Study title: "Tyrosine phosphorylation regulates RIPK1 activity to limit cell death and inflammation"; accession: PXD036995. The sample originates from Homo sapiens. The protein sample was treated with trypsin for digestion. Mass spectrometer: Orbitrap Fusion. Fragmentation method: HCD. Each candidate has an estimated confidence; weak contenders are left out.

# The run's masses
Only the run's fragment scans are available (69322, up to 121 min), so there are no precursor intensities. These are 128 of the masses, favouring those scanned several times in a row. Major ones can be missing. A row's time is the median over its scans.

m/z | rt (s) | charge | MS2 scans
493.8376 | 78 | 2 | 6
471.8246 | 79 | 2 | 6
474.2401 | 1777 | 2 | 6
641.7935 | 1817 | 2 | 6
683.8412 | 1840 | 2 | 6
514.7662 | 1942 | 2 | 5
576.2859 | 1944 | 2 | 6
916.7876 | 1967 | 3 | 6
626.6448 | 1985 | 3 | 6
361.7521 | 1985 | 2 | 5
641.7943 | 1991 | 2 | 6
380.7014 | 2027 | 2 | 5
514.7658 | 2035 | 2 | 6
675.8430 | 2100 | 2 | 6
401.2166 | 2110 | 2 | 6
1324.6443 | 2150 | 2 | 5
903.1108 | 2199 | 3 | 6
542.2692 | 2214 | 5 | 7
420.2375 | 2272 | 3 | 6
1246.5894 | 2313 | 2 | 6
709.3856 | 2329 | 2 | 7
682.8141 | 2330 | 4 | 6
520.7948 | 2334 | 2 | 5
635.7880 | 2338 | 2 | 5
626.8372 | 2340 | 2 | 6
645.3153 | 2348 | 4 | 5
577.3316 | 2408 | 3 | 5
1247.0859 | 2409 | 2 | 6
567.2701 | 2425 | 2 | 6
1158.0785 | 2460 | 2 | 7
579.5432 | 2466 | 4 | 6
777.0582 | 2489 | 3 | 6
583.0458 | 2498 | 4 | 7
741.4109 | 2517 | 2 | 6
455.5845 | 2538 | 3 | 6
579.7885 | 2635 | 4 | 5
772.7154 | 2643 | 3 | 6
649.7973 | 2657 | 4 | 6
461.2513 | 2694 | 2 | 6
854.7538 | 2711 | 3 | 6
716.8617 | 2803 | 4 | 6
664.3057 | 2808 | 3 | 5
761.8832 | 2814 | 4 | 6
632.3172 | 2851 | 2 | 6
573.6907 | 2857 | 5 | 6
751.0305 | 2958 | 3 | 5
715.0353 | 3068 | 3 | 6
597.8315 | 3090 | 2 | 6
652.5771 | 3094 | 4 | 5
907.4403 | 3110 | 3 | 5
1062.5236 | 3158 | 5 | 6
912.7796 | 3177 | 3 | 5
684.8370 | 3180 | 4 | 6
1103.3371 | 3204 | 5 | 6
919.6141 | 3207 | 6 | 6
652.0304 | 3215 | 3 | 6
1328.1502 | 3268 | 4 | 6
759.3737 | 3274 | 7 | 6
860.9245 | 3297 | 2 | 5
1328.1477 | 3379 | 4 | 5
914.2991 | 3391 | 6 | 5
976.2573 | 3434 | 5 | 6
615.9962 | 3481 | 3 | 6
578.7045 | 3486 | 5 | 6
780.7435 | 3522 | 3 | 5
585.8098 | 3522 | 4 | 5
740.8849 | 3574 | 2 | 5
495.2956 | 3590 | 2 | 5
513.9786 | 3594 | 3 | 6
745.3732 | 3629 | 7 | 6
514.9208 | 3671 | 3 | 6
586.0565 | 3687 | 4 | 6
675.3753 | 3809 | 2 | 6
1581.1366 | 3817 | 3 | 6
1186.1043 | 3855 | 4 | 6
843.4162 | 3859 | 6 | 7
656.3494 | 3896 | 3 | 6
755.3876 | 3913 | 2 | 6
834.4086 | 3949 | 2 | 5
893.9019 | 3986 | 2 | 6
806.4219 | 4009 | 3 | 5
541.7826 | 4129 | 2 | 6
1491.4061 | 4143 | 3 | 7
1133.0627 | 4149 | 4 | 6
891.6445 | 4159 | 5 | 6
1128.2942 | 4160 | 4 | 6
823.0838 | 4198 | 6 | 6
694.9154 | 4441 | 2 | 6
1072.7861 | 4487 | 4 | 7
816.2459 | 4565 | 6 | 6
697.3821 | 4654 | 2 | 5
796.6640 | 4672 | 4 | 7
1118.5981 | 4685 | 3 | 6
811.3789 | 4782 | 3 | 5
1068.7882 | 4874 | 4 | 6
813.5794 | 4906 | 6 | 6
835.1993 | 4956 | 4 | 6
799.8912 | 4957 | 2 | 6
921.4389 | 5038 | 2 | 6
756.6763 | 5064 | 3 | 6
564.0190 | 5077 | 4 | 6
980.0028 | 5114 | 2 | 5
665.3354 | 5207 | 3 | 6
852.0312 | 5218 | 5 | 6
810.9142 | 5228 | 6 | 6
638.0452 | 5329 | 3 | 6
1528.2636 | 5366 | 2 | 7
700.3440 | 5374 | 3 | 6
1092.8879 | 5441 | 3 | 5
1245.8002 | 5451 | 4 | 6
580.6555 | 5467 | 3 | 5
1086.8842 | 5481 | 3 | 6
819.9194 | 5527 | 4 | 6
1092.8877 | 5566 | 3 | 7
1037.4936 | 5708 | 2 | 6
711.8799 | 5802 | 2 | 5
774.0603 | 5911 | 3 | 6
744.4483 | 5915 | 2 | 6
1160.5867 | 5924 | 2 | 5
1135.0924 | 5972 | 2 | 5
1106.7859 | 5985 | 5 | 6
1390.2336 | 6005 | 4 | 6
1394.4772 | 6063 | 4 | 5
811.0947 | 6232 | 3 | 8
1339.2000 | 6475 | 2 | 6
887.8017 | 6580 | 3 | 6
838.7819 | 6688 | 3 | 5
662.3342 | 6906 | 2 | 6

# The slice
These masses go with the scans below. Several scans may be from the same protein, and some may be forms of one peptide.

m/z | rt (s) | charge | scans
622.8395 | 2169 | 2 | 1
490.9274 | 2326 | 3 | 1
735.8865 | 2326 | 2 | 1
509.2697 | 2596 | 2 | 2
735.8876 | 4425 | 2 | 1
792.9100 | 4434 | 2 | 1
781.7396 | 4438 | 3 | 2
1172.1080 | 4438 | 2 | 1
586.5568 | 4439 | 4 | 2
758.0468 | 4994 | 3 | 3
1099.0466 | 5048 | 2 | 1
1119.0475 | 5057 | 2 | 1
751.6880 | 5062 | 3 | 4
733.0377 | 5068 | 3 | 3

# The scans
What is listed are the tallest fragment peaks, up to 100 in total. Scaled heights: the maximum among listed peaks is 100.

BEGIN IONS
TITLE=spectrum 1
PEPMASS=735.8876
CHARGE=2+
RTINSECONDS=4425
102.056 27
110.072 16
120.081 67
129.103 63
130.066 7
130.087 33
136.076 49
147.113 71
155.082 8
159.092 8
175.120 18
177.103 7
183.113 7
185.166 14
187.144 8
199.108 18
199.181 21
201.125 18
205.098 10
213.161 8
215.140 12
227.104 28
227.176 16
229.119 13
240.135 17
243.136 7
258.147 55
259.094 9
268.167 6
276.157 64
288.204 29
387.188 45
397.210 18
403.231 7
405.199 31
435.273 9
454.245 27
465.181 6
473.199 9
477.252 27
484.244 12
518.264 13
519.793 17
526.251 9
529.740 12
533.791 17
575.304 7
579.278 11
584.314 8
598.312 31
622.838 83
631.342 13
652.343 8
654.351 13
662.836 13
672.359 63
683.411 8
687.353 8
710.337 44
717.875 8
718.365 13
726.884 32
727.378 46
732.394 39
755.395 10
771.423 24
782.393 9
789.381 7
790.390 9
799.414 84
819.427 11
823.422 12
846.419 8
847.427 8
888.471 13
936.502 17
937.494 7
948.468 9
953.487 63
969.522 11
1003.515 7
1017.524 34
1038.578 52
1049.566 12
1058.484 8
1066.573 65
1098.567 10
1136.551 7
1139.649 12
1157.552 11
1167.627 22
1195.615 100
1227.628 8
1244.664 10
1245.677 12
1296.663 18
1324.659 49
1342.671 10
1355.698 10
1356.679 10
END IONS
Peaks accounted for: 147.113 y1 | 276.157 y2 | 405.199 y3 | 575.304 y5 | 672.359 y6 | 819.427 y7 | 1017.524 y9 | 1244.664 y11 | 622.838 y11^2 | 687.353 y12^2 | 227.104 b2 | 454.245 b4 | 652.343 b6 | 799.414 b7 | 953.487 b9 | 477.252 b9^2 | 1066.573 b10 | 533.791 b10^2 | 1195.615 b11 | 598.312 b11^2 | 1324.659 b12 | 662.836 b12^2 | 129.103 y1-18 | 130.087 y1-17 | 258.147 y2-18 | 387.188 y3-18 | 654.351 y6-18 | 1355.698 y12-18 | 1356.679 y12-17 | 782.393 b7-17 | 199.108 a2 | 771.423 a7 | 1038.578 a10 | 1167.627 a11 | 1296.663 a12 | 726.884 parent-18^2 | 727.378 parent-17^2 | 155.082 PG internal | 215.140 IE-28 internal | 243.136 IE internal | 259.094 EE internal | 268.167 PGI internal | 397.210 PGIE internal | 526.251 PGIEE internal | 102.056 Imm-E | 120.081 Imm-F | 1245.677 y11 13C
Rank 1: PEARPTFPGIEEK [0.99]

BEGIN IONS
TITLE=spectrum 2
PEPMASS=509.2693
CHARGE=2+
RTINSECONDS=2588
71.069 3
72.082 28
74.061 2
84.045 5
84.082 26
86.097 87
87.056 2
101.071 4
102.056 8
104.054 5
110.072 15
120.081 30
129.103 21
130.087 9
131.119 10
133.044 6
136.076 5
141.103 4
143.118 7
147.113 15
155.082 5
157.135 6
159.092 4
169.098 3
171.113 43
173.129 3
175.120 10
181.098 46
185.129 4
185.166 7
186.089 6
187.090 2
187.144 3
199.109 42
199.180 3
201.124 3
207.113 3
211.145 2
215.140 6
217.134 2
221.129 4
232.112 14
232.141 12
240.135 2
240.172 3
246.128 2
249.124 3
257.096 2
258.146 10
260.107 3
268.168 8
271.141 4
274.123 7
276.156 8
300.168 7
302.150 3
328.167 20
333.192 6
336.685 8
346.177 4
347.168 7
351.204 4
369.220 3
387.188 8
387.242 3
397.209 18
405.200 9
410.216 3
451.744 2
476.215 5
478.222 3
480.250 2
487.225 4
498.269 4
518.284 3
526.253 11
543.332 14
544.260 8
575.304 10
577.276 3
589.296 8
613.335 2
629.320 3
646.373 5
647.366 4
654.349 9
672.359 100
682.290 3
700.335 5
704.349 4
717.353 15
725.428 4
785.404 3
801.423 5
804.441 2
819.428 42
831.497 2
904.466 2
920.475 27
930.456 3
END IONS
Compared with scan 1, the neutral mass is about 453.24 Da lighter. Shared peaks include scan 1's y1, y2, y3, y5, y6 and y7. Moved by the same mass: that scan's b6 to 199.109 (b2 here), b7 to 346.177 (b3 here), b10 to 613.335 (b6 here).
Peaks accounted for: 147.113 y1 | 276.156 y2 | 405.200 y3 | 518.284 y4 | 575.304 y5 | 672.359 y6 | 336.685 y6^2 | 819.428 y7 | 410.216 y7^2 | 920.475 y8 | 199.109 b2 | 346.177 b3 | 613.335 b6 | 129.103 y1-18 | 130.087 y1-17 | 258.146 y2-18 | 387.188 y3-18 | 654.349 y6-18 | 801.423 y7-18 | 181.098 b2-18 | 328.167 b3-18 | 171.113 a2 | 155.082 PG internal | 221.129 TF-28 internal | 249.124 TF internal | 268.168 PGI internal | 302.150 FPG internal | 397.209 PGIE internal | 526.253 PGIEE internal | 74.061 Imm-T | 84.045 Imm-E-18 | 84.082 Imm-K-17 | 86.097 Imm-L/I | 102.056 Imm-E | 120.081 Imm-F
Rank 1: PTFPGIEEK [0.99]

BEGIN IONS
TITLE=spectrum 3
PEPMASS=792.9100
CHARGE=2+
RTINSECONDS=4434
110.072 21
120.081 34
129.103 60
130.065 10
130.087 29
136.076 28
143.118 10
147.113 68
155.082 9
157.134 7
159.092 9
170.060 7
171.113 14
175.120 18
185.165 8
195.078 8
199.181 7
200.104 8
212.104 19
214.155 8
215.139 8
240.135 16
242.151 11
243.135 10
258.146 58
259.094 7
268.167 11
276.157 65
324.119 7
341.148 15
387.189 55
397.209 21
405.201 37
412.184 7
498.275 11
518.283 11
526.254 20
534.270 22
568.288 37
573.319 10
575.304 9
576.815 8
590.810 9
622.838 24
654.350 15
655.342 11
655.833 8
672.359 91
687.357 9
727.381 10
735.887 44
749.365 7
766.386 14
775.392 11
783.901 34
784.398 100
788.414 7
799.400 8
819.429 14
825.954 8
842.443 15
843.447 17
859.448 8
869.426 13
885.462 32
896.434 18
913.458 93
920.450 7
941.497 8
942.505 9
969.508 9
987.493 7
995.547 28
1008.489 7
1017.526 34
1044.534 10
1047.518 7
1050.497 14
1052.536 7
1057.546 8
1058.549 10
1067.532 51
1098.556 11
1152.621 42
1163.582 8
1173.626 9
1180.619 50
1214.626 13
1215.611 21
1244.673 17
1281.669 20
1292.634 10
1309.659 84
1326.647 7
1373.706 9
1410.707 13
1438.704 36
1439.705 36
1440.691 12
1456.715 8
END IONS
Against scan 1, this peptide measures about 114.04 Da heavier. The peaks in common include that scan's y3, y5, y6, y7, y9, y11, y11^2 and y12^2. Shifted by that mass: that scan's b2 to 341.148 (b3 here), b4 to 568.288 (b5 here), b6 to 766.386 (b7 here), b7 to 913.458 (b8 here), b9 to 1067.532 (b10 here).
Peaks accounted for: 147.113 y1 | 276.157 y2 | 405.201 y3 | 518.283 y4 | 575.304 y5 | 672.359 y6 | 819.429 y7 | 1017.526 y9 | 1173.626 y10 | 1244.673 y11 | 622.838 y11^2 | 1373.706 y12 | 687.357 y12^2 | 735.887 y13^2 | 212.104 b2 | 341.148 b3 | 412.184 b4 | 568.288 b5 | 766.386 b7 | 913.458 b8 | 1067.532 b10 | 534.270 b10^2 | 1180.619 b11 | 590.810 b11^2 | 1309.659 b12 | 1438.704 b13 | 129.103 y1-18 | 130.087 y1-17 | 258.146 y2-18 | 387.189 y3-18 | 654.350 y6-18 | 727.381 y13-17^2 | 195.078 b2-17 | 324.119 b3-17 | 749.365 b7-17 | 896.434 b8-17 | 1050.497 b10-17 | 1163.582 b11-17 | 1292.634 b12-17 | 885.462 a8 | 1152.621 a11 | 1281.669 a12 | 1410.707 a13 | 783.901 parent-18^2 | 784.398 parent-17^2 | 143.118 GI-28 internal | 155.082 PG internal | 171.113 GI internal | 215.139 IE-28 internal | 243.135 IE internal | 259.094 EE internal | 268.167 PGI internal | 397.209 PGIE internal | 526.254 PGIEE internal | 120.081 Imm-F | 1439.705 b13 13C
Rank 1: NPEARPTFPGIEEK [0.99]

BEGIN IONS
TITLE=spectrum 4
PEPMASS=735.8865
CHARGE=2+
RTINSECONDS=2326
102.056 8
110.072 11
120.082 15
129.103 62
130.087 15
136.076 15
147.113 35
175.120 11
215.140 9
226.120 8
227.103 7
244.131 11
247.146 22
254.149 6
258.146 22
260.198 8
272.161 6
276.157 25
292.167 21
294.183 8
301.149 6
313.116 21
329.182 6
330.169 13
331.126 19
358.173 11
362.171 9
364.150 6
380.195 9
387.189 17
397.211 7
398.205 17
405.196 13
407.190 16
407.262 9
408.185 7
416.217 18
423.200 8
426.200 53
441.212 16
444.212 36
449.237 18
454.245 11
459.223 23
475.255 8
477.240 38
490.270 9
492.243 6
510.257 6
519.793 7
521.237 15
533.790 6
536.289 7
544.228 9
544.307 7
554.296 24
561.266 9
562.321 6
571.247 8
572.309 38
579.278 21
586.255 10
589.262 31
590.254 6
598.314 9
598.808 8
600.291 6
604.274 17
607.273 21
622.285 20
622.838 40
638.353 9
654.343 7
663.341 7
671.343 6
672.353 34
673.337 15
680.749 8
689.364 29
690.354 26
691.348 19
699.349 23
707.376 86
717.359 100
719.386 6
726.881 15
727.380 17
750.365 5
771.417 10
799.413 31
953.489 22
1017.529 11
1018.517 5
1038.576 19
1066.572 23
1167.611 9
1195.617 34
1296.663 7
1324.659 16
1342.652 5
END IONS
The same precursor as scan 1, but 35 min earlier. Shared peaks include that scan's b11^2, b12, y1, y2, y3, y6, y9 and y11^2.
Peaks accounted for: 147.113 y1 | 276.157 y2 | 405.196 y3 | 672.353 y6 | 1017.529 y9 | 622.838 y11^2 | 227.103 b2 | 454.245 b4 | 799.413 b7 | 953.489 b9 | 1066.572 b10 | 533.790 b10^2 | 1195.617 b11 | 598.314 b11^2 | 1324.659 b12 | 129.103 y1-18 | 130.087 y1-17 | 258.146 y2-18 | 387.189 y3-18 | 654.343 y6-18 | 771.417 a7 | 1038.576 a10 | 1296.663 a12 | 726.881 parent-18^2 | 397.211 PGIE internal | 102.056 Imm-E | 120.082 Imm-F | 727.380 parent-18^2 13C
Rank 1: PEARPTFPGIEEK [0.99]

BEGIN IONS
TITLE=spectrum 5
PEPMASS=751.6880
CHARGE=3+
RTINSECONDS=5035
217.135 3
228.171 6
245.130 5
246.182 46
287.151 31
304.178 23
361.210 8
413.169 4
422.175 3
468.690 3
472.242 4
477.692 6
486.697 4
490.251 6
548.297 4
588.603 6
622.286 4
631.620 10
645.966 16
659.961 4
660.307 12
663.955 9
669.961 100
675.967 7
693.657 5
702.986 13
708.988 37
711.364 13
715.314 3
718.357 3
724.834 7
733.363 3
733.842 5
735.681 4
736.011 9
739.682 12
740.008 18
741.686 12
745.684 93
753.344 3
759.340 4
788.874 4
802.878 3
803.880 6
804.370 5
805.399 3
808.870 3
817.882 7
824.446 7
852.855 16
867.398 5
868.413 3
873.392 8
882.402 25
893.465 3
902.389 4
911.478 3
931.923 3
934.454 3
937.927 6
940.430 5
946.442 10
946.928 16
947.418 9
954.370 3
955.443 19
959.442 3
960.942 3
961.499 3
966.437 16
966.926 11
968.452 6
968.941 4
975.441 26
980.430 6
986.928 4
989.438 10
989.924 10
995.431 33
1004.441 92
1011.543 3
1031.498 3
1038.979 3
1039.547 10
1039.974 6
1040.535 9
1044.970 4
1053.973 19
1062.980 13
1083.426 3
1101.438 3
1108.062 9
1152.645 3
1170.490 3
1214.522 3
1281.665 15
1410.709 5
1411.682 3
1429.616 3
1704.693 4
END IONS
Peaks accounted for: 246.182 y2 | 361.210 y3 | 490.251 y4 | 718.357 y6 | 805.399 y7 | 486.697 y8^2 | 1101.438 y9 | 1214.522 y10 | 1429.616 y12 | 715.314 y12^2 | 975.441 y16^2 | 304.178 b2 | 548.297 b4 | 711.364 b5 | 824.446 b6 | 911.478 b7 | 1039.547 b8 | 1281.665 b10 | 724.834 b11^2 | 817.882 b13^2 | 882.402 b14^2 | 946.928 b15^2 | 1004.441 b16^2 | 1053.973 b17^2 | 228.171 y2-18 | 472.242 y4-18 | 954.370 y8-18 | 477.692 y8-18^2 | 1083.426 y9-18 | 966.437 y16-18^2 | 966.926 y16-17^2 | 287.151 b2-17 | 893.465 b7-18 | 759.340 b12-18^2 | 808.870 b13-18^2 | 873.392 b14-18^2 | 937.927 b15-18^2 | 995.431 b16-18^2 | 1044.970 b17-18^2 | 1011.543 a8 | 745.684 parent-18^3 | 217.135 PF-28 internal | 245.130 PF internal
Rank 1: FRPFYLSQLEESVEEDVK with a calcium ion in place of two protons (+37.947 Da); the site is not settled [0.90]

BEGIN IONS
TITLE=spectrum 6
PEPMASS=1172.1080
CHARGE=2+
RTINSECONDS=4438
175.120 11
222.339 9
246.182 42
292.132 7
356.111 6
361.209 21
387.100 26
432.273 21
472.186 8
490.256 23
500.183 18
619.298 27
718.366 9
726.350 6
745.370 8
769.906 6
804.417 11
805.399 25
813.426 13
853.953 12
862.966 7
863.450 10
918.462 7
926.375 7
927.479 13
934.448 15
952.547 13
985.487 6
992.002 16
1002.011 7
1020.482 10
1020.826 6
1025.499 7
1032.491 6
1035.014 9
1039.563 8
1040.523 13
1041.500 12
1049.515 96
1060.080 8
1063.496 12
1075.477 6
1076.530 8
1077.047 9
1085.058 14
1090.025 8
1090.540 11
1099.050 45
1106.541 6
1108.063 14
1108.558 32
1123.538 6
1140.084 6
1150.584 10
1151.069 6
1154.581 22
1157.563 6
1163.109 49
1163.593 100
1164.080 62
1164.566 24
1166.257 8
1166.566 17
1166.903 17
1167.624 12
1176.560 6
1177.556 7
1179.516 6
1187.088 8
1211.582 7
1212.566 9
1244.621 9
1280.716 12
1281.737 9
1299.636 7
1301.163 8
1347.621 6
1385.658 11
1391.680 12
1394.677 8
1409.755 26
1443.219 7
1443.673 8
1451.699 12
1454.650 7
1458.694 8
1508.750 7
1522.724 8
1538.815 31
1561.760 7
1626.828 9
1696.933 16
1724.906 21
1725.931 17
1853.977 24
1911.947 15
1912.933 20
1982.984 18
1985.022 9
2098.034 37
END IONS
Compared with scan 5, the neutral mass is about 90.16 Da heavier. Shared peaks include that scan's y2, y3, y4, y6 and y7. Moved by the same mass, divided by the ion's charge: scan 5's b11^2 to 769.906 (b12^2 here), b13^2 to 862.966 (b14^2 here), b14^2 to 927.479 (b15^2 here), b15^2 to 992.002 (b16^2 here), b16^2 to 1049.515 (b17^2 here).
Peaks accounted for: 246.182 y2 | 361.209 y3 | 490.256 y4 | 619.298 y5 | 718.366 y6 | 805.399 y7 | 934.448 y8 | 1063.496 y9 | 1176.560 y10 | 1391.680 y12 | 1911.947 y16 | 1108.063 y18^2 | 432.273 b3 | 952.547 b7 | 1039.563 b8 | 1167.624 b9 | 1280.716 b10 | 1409.755 b11 | 1538.815 b12 | 769.906 b12^2 | 813.426 b13^2 | 1724.906 b14 | 862.966 b14^2 | 1853.977 b15 | 927.479 b15^2 | 1982.984 b16 | 992.002 b16^2 | 2098.034 b17 | 1049.515 b17^2 | 1099.050 b18^2 | 1025.499 y17-18^2 | 1150.584 b9-17 | 804.417 b13-18^2 | 853.953 b14-18^2 | 918.462 b15-18^2 | 1040.523 b17-18^2 | 1090.025 b18-18^2 | 1090.540 b18-17^2 | 1163.109 parent-18^2 | 1163.593 parent-17^2 | 1108.558 y18^2 13C | 1177.556 y10 13C
Rank 1: KFRPFYLSQLEESVEEDVK [0.99]

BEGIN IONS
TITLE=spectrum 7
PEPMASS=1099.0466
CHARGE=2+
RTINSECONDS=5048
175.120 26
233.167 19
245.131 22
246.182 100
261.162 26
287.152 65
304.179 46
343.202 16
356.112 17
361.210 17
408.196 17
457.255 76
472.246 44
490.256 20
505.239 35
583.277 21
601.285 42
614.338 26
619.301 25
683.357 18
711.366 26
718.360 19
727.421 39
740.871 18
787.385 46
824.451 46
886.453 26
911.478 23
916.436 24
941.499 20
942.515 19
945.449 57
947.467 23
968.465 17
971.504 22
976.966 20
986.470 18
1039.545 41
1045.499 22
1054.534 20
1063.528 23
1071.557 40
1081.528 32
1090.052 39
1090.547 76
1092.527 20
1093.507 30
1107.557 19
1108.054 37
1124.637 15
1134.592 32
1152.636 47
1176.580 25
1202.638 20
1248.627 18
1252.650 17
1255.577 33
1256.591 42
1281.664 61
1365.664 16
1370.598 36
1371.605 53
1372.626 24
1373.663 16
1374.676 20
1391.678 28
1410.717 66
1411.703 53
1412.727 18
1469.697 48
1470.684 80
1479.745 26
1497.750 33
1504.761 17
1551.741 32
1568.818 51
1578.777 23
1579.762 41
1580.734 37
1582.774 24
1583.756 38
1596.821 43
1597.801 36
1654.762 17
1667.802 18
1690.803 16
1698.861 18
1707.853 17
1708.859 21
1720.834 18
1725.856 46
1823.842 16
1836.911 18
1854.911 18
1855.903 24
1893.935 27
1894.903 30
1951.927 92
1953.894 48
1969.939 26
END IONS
Compared with scan 5, the neutral mass is about 55.96 Da lighter. Recurring here: that scan's b5, b6, b7, b8, b10, y2, y3 and y4. Moved by the same mass, divided by the ion's charge: scan 5's y12 to 1373.663, y16^2 to 947.467.
Peaks accounted for: 246.182 y2 | 361.210 y3 | 490.256 y4 | 601.285 y5 | 787.385 y7 | 916.436 y8 | 1373.663 y12 | 1893.935 y16 | 947.467 y16^2 | 304.179 b2 | 711.366 b5 | 824.451 b6 | 911.478 b7 | 1039.545 b8 | 1152.636 b9 | 1281.664 b10 | 1410.717 b11 | 1497.750 b12 | 1596.821 b13 | 1707.853 b14 | 1836.911 b15 | 1951.927 b16 | 343.202 y3-18 | 472.246 y4-18 | 583.277 y5-18 | 1469.697 y13-17 | 287.152 b2-17 | 1479.745 b12-18 | 740.871 b12-17^2 | 1690.803 b14-17 | 1124.637 a9 | 1568.818 a13 | 1090.052 parent-18^2 | 1090.547 parent-17^2 | 245.131 PF internal | 356.112 E(-h2o)ED internal | 408.196 PFY internal | 1374.676 y12 13C | 1708.859 b14 13C
Rank 1: FRPFYLSQLEESVE(-h2o)EDVK [0.70]; alternatively FRPFYLSQLEESVEED(-h2o)VK [0.10]; alternatively FRPFYLSQLEESVEE(-h2o)DVK [0.05]; alternatively none of these [0.15]

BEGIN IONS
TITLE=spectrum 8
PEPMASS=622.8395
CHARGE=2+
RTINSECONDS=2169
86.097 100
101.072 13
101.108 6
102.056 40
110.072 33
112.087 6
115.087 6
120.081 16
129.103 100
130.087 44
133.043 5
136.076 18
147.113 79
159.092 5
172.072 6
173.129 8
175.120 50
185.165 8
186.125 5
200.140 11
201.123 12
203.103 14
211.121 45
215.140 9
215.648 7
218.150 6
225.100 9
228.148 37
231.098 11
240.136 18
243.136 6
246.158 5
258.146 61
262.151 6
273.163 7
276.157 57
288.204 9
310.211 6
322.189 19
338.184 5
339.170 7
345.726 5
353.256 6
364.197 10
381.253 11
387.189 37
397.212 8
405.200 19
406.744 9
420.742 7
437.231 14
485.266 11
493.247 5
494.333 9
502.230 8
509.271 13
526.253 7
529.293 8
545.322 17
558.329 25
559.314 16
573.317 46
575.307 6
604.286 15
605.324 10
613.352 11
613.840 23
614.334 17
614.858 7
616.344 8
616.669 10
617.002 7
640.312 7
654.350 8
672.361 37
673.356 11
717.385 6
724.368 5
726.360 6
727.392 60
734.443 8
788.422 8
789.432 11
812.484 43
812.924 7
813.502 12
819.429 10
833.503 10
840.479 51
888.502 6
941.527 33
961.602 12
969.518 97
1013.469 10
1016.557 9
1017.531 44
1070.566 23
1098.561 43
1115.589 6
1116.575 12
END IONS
Relative to scan 4, this peptide measures about 226.09 Da lighter. Recurring here: scan 4's y1, y2, y3, y6 and y9. Shifted by that mass, divided by the ion's charge: that scan's b4 to 228.148 (b2 here), b7 to 573.317 (b5 here), b9 to 727.392 (b7 here), b10 to 840.479 (b8 here), b10^2 to 420.742 (b8^2 here).
Peaks accounted for: 147.113 y1 | 276.157 y2 | 405.200 y3 | 575.307 y5 | 672.361 y6 | 819.429 y7 | 1017.531 y9 | 509.271 y9^2 | 228.148 b2 | 573.317 b5 | 727.392 b7 | 364.197 b7^2 | 840.479 b8 | 420.742 b8^2 | 969.518 b9 | 485.266 b9^2 | 1098.561 b10 | 129.103 y1-18 | 130.087 y1-17 | 258.146 y2-18 | 387.189 y3-18 | 654.350 y6-18 | 211.121 b2-17 | 545.322 a5 | 812.484 a8 | 941.527 a9 | 1070.566 a10 | 215.140 IE-28 internal | 243.136 IE internal | 397.212 PGIE internal | 526.253 PGIEE internal | 86.097 Imm-L/I | 101.108 Imm-K | 102.056 Imm-E | 112.087 Imm-R-17 | 120.081 Imm-F
Rank 1: ARPTFPGIEEK [0.99]

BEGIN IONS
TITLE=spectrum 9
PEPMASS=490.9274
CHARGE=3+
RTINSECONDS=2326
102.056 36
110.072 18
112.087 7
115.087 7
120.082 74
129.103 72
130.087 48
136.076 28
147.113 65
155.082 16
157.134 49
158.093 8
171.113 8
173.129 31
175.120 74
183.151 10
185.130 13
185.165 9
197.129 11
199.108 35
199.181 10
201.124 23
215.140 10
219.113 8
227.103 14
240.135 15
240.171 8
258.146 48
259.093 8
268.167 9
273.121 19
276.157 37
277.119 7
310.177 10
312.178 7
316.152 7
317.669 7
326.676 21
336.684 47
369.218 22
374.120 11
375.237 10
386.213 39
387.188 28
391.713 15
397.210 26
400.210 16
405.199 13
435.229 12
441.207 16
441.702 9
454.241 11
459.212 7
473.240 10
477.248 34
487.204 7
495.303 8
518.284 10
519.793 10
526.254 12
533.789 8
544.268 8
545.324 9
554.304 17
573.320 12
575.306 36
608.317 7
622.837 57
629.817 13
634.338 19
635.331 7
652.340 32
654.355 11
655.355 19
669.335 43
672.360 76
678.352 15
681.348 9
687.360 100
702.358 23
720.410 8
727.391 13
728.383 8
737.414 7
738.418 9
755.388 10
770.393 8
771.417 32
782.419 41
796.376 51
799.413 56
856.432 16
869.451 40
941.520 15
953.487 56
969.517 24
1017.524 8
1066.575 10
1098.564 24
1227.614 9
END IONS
Same neutral mass as scan 1, in a different charge state, but 35 min earlier. Shared peaks include scan 1's y1, y2, y3, y5, y6, y9, y11^2 and y12^2.
Peaks accounted for: 147.113 y1 | 276.157 y2 | 405.199 y3 | 518.284 y4 | 575.306 y5 | 672.360 y6 | 336.684 y6^2 | 1017.524 y9 | 622.837 y11^2 | 687.360 y12^2 | 227.103 b2 | 454.241 b4 | 652.340 b6 | 326.676 b6^2 | 799.413 b7 | 400.210 b7^2 | 953.487 b9 | 477.248 b9^2 | 1066.575 b10 | 533.789 b10^2 | 129.103 y1-18 | 130.087 y1-17 | 258.146 y2-18 | 387.188 y3-18 | 654.355 y6-18 | 678.352 y12-18^2 | 219.113 b4-17^2 | 634.338 b6-18 | 317.669 b6-18^2 | 199.108 a2 | 771.417 a7 | 155.082 PG internal | 171.113 GI internal | 259.093 EE internal | 268.167 PGI internal | 397.210 PGIE internal | 526.254 PGIEE internal | 102.056 Imm-E | 112.087 Imm-R-17 | 120.082 Imm-F
Rank 1: PEARPTFPGIEEK [0.99]

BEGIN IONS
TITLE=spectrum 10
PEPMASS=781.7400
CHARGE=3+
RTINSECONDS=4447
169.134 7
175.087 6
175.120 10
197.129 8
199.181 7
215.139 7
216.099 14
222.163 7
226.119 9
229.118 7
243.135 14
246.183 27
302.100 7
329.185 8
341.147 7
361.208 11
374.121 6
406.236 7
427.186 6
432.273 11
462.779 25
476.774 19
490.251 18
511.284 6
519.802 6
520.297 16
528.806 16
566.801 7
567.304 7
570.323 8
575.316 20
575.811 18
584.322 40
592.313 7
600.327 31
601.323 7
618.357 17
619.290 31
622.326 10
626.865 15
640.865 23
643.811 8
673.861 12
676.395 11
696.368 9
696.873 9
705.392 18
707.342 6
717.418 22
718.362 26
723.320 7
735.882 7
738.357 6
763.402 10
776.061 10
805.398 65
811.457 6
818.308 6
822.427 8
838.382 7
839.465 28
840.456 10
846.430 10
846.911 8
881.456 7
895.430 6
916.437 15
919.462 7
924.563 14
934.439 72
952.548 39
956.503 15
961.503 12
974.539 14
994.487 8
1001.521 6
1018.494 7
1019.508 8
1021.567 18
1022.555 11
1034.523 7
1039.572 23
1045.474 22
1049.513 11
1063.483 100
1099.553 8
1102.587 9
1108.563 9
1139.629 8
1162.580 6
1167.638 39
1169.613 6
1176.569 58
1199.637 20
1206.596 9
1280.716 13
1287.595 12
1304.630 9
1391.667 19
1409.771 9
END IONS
Same neutral mass as scan 6, in a different charge state and at about the same time. The peaks in common include scan 6's y4, y5, y6, y7, y8, y9, y10 and y12.
Peaks accounted for: 246.183 y2 | 361.208 y3 | 490.251 y4 | 619.290 y5 | 718.362 y6 | 805.398 y7 | 934.439 y8 | 1063.483 y9 | 1176.569 y10 | 1304.630 y11 | 1391.667 y12 | 1034.523 y17^2 | 432.273 b3 | 676.395 b5 | 839.465 b6 | 952.548 b7 | 476.774 b7^2 | 1039.572 b8 | 520.297 b8^2 | 1167.638 b9 | 584.322 b9^2 | 1280.716 b10 | 640.865 b10^2 | 1409.771 b11 | 705.392 b11^2 | 1049.513 b17^2 | 916.437 y8-18 | 1045.474 y9-18 | 1287.595 y11-17 | 643.811 y11-18^2 | 1099.553 y18-17^2 | 822.427 b6-17 | 1021.567 b8-18 | 1022.555 b8-17 | 511.284 b8-18^2 | 575.316 b9-18^2 | 575.811 b9-17^2 | 696.368 b11-18^2 | 696.873 b11-17^2 | 776.061 parent-17^3 | 215.139 LE-28 internal | 216.099 SQ internal | 229.118 VE internal | 243.135 LE internal | 329.185 LSQ internal | 374.121 EED internal
Rank 1: KFRPFYLSQLEESVEEDVK [0.99]

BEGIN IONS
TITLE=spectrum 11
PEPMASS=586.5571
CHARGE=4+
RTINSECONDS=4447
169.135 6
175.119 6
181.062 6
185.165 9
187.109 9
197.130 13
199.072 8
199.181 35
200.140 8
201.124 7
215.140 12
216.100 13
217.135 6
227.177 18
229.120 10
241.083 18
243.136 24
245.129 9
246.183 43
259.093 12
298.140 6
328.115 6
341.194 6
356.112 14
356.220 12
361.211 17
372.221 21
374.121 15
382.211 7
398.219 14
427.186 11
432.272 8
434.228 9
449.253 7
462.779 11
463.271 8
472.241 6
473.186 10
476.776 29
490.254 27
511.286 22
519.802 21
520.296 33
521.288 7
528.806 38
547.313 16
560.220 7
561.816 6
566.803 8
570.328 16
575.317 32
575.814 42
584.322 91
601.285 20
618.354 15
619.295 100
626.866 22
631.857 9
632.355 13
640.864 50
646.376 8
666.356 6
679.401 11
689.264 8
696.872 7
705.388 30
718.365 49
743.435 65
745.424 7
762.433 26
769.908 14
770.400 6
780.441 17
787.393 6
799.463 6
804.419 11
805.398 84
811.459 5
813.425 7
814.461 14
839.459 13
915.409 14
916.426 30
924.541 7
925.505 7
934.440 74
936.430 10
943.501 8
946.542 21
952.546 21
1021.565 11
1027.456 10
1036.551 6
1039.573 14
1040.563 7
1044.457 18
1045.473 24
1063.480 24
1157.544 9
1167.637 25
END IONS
The same neutral mass as scan 10, in a different charge state and at about the same time. Recurring here: scan 10's y2, y3, y4, y5, y6, y7, y8 and y9.
Peaks accounted for: 246.183 y2 | 361.211 y3 | 490.254 y4 | 619.295 y5 | 718.365 y6 | 805.398 y7 | 934.440 y8 | 1063.480 y9 | 432.272 b3 | 839.459 b6 | 952.546 b7 | 476.776 b7^2 | 1039.573 b8 | 520.296 b8^2 | 1167.637 b9 | 584.322 b9^2 | 640.864 b10^2 | 705.388 b11^2 | 769.908 b12^2 | 813.425 b13^2 | 472.241 y4-18 | 601.285 y5-18 | 787.393 y7-18 | 916.426 y8-18 | 1045.473 y9-18 | 1021.565 b8-18 | 511.286 b8-18^2 | 575.317 b9-18^2 | 575.814 b9-17^2 | 631.857 b10-18^2 | 632.355 b10-17^2 | 696.872 b11-17^2 | 804.419 b13-18^2 | 187.109 SV internal | 201.124 LS internal | 215.140 LE-28 internal | 216.100 SQ internal | 217.135 PF-28 internal | 229.120 VE internal | 241.083 EE-18 internal | 243.136 LE internal | 245.129 PF internal | 259.093 EE internal | 356.112 EED-18 internal | 374.121 EED internal | 473.186 VEED internal
Rank 1: KFRPFYLSQLEESVEEDVK [0.99]

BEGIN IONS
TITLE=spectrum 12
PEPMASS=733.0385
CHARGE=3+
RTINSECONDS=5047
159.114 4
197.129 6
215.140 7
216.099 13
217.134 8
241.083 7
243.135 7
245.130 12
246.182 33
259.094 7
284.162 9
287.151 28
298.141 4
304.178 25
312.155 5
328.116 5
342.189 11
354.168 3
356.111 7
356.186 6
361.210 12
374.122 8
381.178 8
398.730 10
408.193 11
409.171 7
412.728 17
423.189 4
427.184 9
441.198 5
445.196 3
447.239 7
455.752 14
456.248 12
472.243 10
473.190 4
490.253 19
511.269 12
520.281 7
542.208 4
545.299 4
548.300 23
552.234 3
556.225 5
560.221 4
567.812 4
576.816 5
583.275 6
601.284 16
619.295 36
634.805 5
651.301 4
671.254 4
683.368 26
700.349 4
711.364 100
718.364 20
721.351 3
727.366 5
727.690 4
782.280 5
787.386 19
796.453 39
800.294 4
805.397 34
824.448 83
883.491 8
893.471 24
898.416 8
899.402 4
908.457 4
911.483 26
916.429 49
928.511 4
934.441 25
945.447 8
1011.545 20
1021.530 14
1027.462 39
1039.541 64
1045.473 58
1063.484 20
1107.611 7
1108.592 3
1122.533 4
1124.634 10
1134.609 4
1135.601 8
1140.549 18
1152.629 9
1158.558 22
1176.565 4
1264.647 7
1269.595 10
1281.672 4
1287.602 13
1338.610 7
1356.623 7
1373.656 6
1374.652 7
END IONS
Against scan 5, this peptide measures about 55.95 Da lighter. The peaks in common include that scan's b7, b8, b10, y2, y3, y4, y6 and y7. Moved by the same mass: scan 5's y9 to 1045.473, y10 to 1158.558, y12 to 1373.656.
Peaks accounted for: 246.182 y2 | 361.210 y3 | 490.253 y4 | 619.295 y5 | 718.364 y6 | 805.397 y7 | 916.429 y8 | 1045.473 y9 | 1158.558 y10 | 1373.656 y12 | 304.178 b2 | 548.300 b4 | 711.364 b5 | 356.186 b5^2 | 824.448 b6 | 412.728 b6^2 | 911.483 b7 | 456.248 b7^2 | 1039.541 b8 | 1152.629 b9 | 576.816 b9^2 | 1281.672 b10 | 472.243 y4-18 | 601.284 y5-18 | 700.349 y6-18 | 787.386 y7-18 | 898.416 y8-18 | 899.402 y8-17 | 1027.462 y9-18 | 1140.549 y10-18 | 1269.595 y11-17 | 634.805 y11-18^2 | 1356.623 y12-17 | 287.151 b2-17 | 893.471 b7-18 | 447.239 b7-18^2 | 1021.530 b8-18 | 511.269 b8-18^2 | 1134.609 b9-18 | 1135.601 b9-17 | 567.812 b9-18^2 | 1264.647 b10-17 | 683.368 a5 | 796.453 a6 | 883.491 a7 | 1011.545 a8 | 1124.634 a9 | 727.366 parent-17^3 | 215.140 LE-28 internal | 216.099 SQ internal | 217.134 PF-28 internal | 241.083 EE(-h2o) internal | 243.135 LE internal | 245.130 PF internal | 259.094 EE internal | 298.141 E(-h2o)SV internal | 328.116 EE(-h2o)S internal | 354.168 LEE(-h2o) internal | 356.111 EED-18 internal | 374.122 EED internal | 408.193 PFY internal | 427.184 EE(-h2o)SV internal | 441.198 LEE(-h2o)S internal | 445.196 SVEE internal | 473.190 VEED internal | 1374.652 y12 13C
Rank 1: FRPFYLSQLEE(-h2o)SVEEDVK [0.60]; alternatively FRPFYLSQLEES(-h2o)VEEDVK [0.30]; alternatively none of these [0.10]

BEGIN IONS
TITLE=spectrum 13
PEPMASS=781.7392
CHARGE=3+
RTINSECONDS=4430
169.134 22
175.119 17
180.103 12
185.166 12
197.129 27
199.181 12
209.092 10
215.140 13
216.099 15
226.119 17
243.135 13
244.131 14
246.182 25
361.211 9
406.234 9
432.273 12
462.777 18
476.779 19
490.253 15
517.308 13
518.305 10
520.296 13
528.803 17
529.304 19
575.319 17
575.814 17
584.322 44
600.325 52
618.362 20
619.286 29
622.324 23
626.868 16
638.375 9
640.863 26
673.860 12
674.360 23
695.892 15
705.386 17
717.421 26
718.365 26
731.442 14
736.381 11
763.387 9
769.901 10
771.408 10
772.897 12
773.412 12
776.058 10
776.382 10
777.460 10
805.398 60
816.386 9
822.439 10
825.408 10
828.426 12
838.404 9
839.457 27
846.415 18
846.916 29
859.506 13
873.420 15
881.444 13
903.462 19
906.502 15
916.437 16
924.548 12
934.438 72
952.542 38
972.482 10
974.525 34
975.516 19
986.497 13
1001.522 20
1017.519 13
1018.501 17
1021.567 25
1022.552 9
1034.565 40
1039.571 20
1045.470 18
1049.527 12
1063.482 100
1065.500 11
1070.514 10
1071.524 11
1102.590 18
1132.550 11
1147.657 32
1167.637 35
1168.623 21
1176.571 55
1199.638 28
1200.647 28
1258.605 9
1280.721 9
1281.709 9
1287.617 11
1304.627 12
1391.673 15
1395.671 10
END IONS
Same precursor as scan 10 and at about the same time. Recurring here: scan 10's y4, y6, y7, y8, y9, y10, y11 and y12.
Peaks accounted for: 246.182 y2 | 361.211 y3 | 490.253 y4 | 718.365 y6 | 805.398 y7 | 934.438 y8 | 1063.482 y9 | 1176.571 y10 | 1304.627 y11 | 1391.673 y12 | 432.273 b3 | 839.457 b6 | 952.542 b7 | 476.779 b7^2 | 1039.571 b8 | 520.296 b8^2 | 1167.637 b9 | 584.322 b9^2 | 1280.721 b10 | 640.863 b10^2 | 705.386 b11^2 | 769.901 b12^2 | 1049.527 b17^2 | 916.437 y8-18 | 1045.470 y9-18 | 1287.617 y11-17 | 825.408 y14-18^2 | 822.439 b6-17 | 1021.567 b8-18 | 1022.552 b8-17 | 575.319 b9-18^2 | 575.814 b9-17^2 | 924.548 a7 | 776.058 parent-17^3 | 215.140 LE-28 internal | 216.099 SQ internal | 243.135 LE internal
Rank 1: KFRPFYLSQLEESVEEDVK [0.99]

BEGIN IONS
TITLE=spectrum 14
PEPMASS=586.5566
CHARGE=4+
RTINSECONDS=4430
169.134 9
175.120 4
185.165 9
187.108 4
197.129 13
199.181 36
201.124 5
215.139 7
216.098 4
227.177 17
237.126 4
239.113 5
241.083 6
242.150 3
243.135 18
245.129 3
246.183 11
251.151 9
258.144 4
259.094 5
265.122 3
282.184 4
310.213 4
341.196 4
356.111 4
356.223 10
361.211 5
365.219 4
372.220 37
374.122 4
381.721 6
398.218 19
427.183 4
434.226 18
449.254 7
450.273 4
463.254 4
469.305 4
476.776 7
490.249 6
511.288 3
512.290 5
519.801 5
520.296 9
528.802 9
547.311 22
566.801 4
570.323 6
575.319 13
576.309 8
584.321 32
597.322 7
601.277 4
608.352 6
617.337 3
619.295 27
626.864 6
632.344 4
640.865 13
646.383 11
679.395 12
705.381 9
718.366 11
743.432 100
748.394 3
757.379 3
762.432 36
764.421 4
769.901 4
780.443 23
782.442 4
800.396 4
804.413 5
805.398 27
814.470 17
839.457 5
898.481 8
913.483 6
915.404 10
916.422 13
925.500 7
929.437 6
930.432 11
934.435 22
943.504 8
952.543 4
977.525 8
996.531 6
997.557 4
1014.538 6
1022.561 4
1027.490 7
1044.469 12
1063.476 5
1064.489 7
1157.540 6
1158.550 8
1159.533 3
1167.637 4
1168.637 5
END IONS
Same neutral mass as scan 10, at another charge and at about the same time. Shared peaks include that scan's y2, y3, y4, y5, y6, y7, y8 and y9.
Peaks accounted for: 246.183 y2 | 361.211 y3 | 490.249 y4 | 619.295 y5 | 718.366 y6 | 805.398 y7 | 934.435 y8 | 1063.476 y9 | 839.457 b6 | 952.543 b7 | 476.776 b7^2 | 520.296 b8^2 | 1167.637 b9 | 584.321 b9^2 | 640.865 b10^2 | 705.381 b11^2 | 769.901 b12^2 | 601.277 y5-18 | 916.422 y8-18 | 1158.550 y10-18 | 1159.533 y10-17 | 512.290 b4-17 | 1022.561 b8-17 | 511.288 b8-18^2 | 575.319 b9-18^2 | 632.344 b10-17^2 | 804.413 b13-18^2 | 356.111 EED-18 internal | 374.122 EED internal | 1168.637 b9 13C
Rank 1: KFRPFYLSQLEESVEEDVK [0.99]

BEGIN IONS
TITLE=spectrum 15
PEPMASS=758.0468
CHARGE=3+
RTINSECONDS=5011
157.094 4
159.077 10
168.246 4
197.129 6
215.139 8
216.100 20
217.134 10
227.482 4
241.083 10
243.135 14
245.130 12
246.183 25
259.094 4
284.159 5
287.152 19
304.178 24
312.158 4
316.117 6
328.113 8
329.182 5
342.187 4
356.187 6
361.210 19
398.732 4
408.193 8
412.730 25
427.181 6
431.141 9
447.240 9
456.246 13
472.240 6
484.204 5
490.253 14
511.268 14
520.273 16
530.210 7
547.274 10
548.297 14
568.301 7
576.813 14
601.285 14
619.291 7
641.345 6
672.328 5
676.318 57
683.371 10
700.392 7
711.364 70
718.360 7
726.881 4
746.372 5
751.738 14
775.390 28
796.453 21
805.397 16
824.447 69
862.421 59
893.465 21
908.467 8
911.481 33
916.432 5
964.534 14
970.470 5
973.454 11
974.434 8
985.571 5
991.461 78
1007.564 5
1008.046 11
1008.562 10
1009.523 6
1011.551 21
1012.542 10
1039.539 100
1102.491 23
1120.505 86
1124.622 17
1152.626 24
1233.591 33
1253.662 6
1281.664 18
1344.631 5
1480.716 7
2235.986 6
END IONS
Peaks accounted for: 246.183 y2 | 361.210 y3 | 490.253 y4 | 619.291 y5 | 718.360 y6 | 805.397 y7 | 991.461 y8 | 1120.505 y9 | 1233.591 y10 | 304.178 b2 | 548.297 b4 | 711.364 b5 | 356.187 b5^2 | 824.447 b6 | 412.730 b6^2 | 911.481 b7 | 456.246 b7^2 | 1039.539 b8 | 520.273 b8^2 | 1152.626 b9 | 576.813 b9^2 | 1281.664 b10 | 641.345 b10^2 | 472.240 y4-18 | 601.285 y5-18 | 973.454 y8-18 | 974.434 y8-17 | 1102.491 y9-18 | 1344.631 y11-17 | 672.328 y11-18^2 | 287.152 b2-17 | 893.465 b7-18 | 447.240 b7-18^2 | 511.268 b8-18^2 | 568.301 b9-17^2 | 683.371 a5 | 796.453 a6 | 1011.551 a8 | 1124.622 a9 | 215.139 LE-28 internal | 216.100 SQ internal | 217.134 PF-28 internal | 241.083 EE-18 internal | 243.135 LE internal | 245.130 PF internal | 259.094 EE internal | 316.117 EE(cam) internal | 329.182 LSQ internal | 408.193 PFY internal
Rank 1: FRPFYLSQLEE(cam)SVEEDVK [0.35]; alternatively FRPFYLSQLEESVE(cam)EDVK [0.35]; alternatively none of these [0.30]

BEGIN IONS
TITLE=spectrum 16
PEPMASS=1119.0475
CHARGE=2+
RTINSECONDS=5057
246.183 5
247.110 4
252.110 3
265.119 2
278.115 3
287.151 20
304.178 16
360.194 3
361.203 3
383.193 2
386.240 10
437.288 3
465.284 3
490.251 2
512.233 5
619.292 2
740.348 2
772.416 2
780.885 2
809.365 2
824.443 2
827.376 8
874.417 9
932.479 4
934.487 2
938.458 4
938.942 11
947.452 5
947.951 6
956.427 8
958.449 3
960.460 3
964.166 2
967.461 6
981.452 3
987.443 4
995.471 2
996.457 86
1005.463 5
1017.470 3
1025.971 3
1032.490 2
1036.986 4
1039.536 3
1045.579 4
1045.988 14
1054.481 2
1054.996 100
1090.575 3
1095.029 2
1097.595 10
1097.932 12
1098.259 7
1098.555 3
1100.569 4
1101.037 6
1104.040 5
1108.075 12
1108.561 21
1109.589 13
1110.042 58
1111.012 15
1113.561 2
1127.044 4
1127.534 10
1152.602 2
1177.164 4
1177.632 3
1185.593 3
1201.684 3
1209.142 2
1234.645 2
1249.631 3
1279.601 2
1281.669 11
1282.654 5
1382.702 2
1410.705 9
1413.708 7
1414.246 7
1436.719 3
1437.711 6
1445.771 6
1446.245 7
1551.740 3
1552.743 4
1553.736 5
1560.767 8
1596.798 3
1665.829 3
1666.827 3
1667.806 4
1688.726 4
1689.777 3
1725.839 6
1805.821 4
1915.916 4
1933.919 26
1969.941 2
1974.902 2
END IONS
Against scan 5, the neutral mass is about 15.96 Da lighter. Recurring here: scan 5's b2, b6, b8, b10 and y2. Shifted by that mass, divided by the ion's charge: that scan's b16^2 to 996.457, b17^2 to 1045.988, y16^2 to 967.461.
Peaks accounted for: 246.183 y2 | 383.193 y3 | 512.233 y4 | 740.348 y6 | 827.376 y7 | 956.427 y8 | 1689.777 y14 | 1933.919 y16 | 967.461 y16^2 | 304.178 b2 | 824.443 b6 | 1039.536 b8 | 1152.602 b9 | 1281.669 b10 | 1410.705 b11 | 1596.798 b13 | 1725.839 b14 | 996.457 b16^2 | 1045.988 b17^2 | 809.365 y7-18 | 1915.916 y16-18 | 958.449 y16-18^2 | 287.151 b2-17 | 1974.902 b16-17 | 987.443 b16-18^2 | 1036.986 b17-18^2 | 1110.042 parent-18^2
Rank 1: FRPFYLSQLEESVEEDVK with a sodium ion in place of a proton (+21.982 Da) (unlocalised) [0.90]

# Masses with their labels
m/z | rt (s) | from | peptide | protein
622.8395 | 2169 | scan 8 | ARPTFPGIEEK | RIPK1
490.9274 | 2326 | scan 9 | PEARPTFPGIEEK | RIPK1
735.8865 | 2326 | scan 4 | PEARPTFPGIEEK | RIPK1
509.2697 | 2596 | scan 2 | PTFPGIEEK | RIPK1
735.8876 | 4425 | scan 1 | PEARPTFPGIEEK | RIPK1
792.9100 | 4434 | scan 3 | NPEARPTFPGIEEK | RIPK1
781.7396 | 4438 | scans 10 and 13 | KFRPFYLSQLEESVEEDVK | RIPK1
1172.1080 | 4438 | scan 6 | KFRPFYLSQLEESVEEDVK | RIPK1
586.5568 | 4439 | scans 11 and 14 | KFRPFYLSQLEESVEEDVK | RIPK1
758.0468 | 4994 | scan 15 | FRPFYLSQLEE(cam)SVEEDVK (only a guess) | RIPK1, if the peptide is right
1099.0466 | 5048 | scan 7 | FRPFYLSQLEESVE(-h2o)EDVK (site uncertain) | RIPK1
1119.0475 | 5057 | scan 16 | FRPFYLSQLEESVEEDVK, carrying a sodium ion in place of a proton (+21.982 Da) at an undetermined site | RIPK1
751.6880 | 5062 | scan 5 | FRPFYLSQLEESVEEDVK + a calcium ion in place of two protons (+37.947 Da) (site open) | RIPK1
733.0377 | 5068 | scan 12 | FRPFYLSQLEE(-h2o)SVEEDVK (site uncertain) | RIPK1

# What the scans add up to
- Scans 1, 2, 3, 4, 5, 6, 7, 8, 9, 10, 11, 12, 13, 14 and 16: 6 peptides of Receptor-interacting serine/threonine-protein kinase 1 (RIPK1, Q13546). These scans cover residues 271-302 of its 671 residues. Scan 15 may belong here too.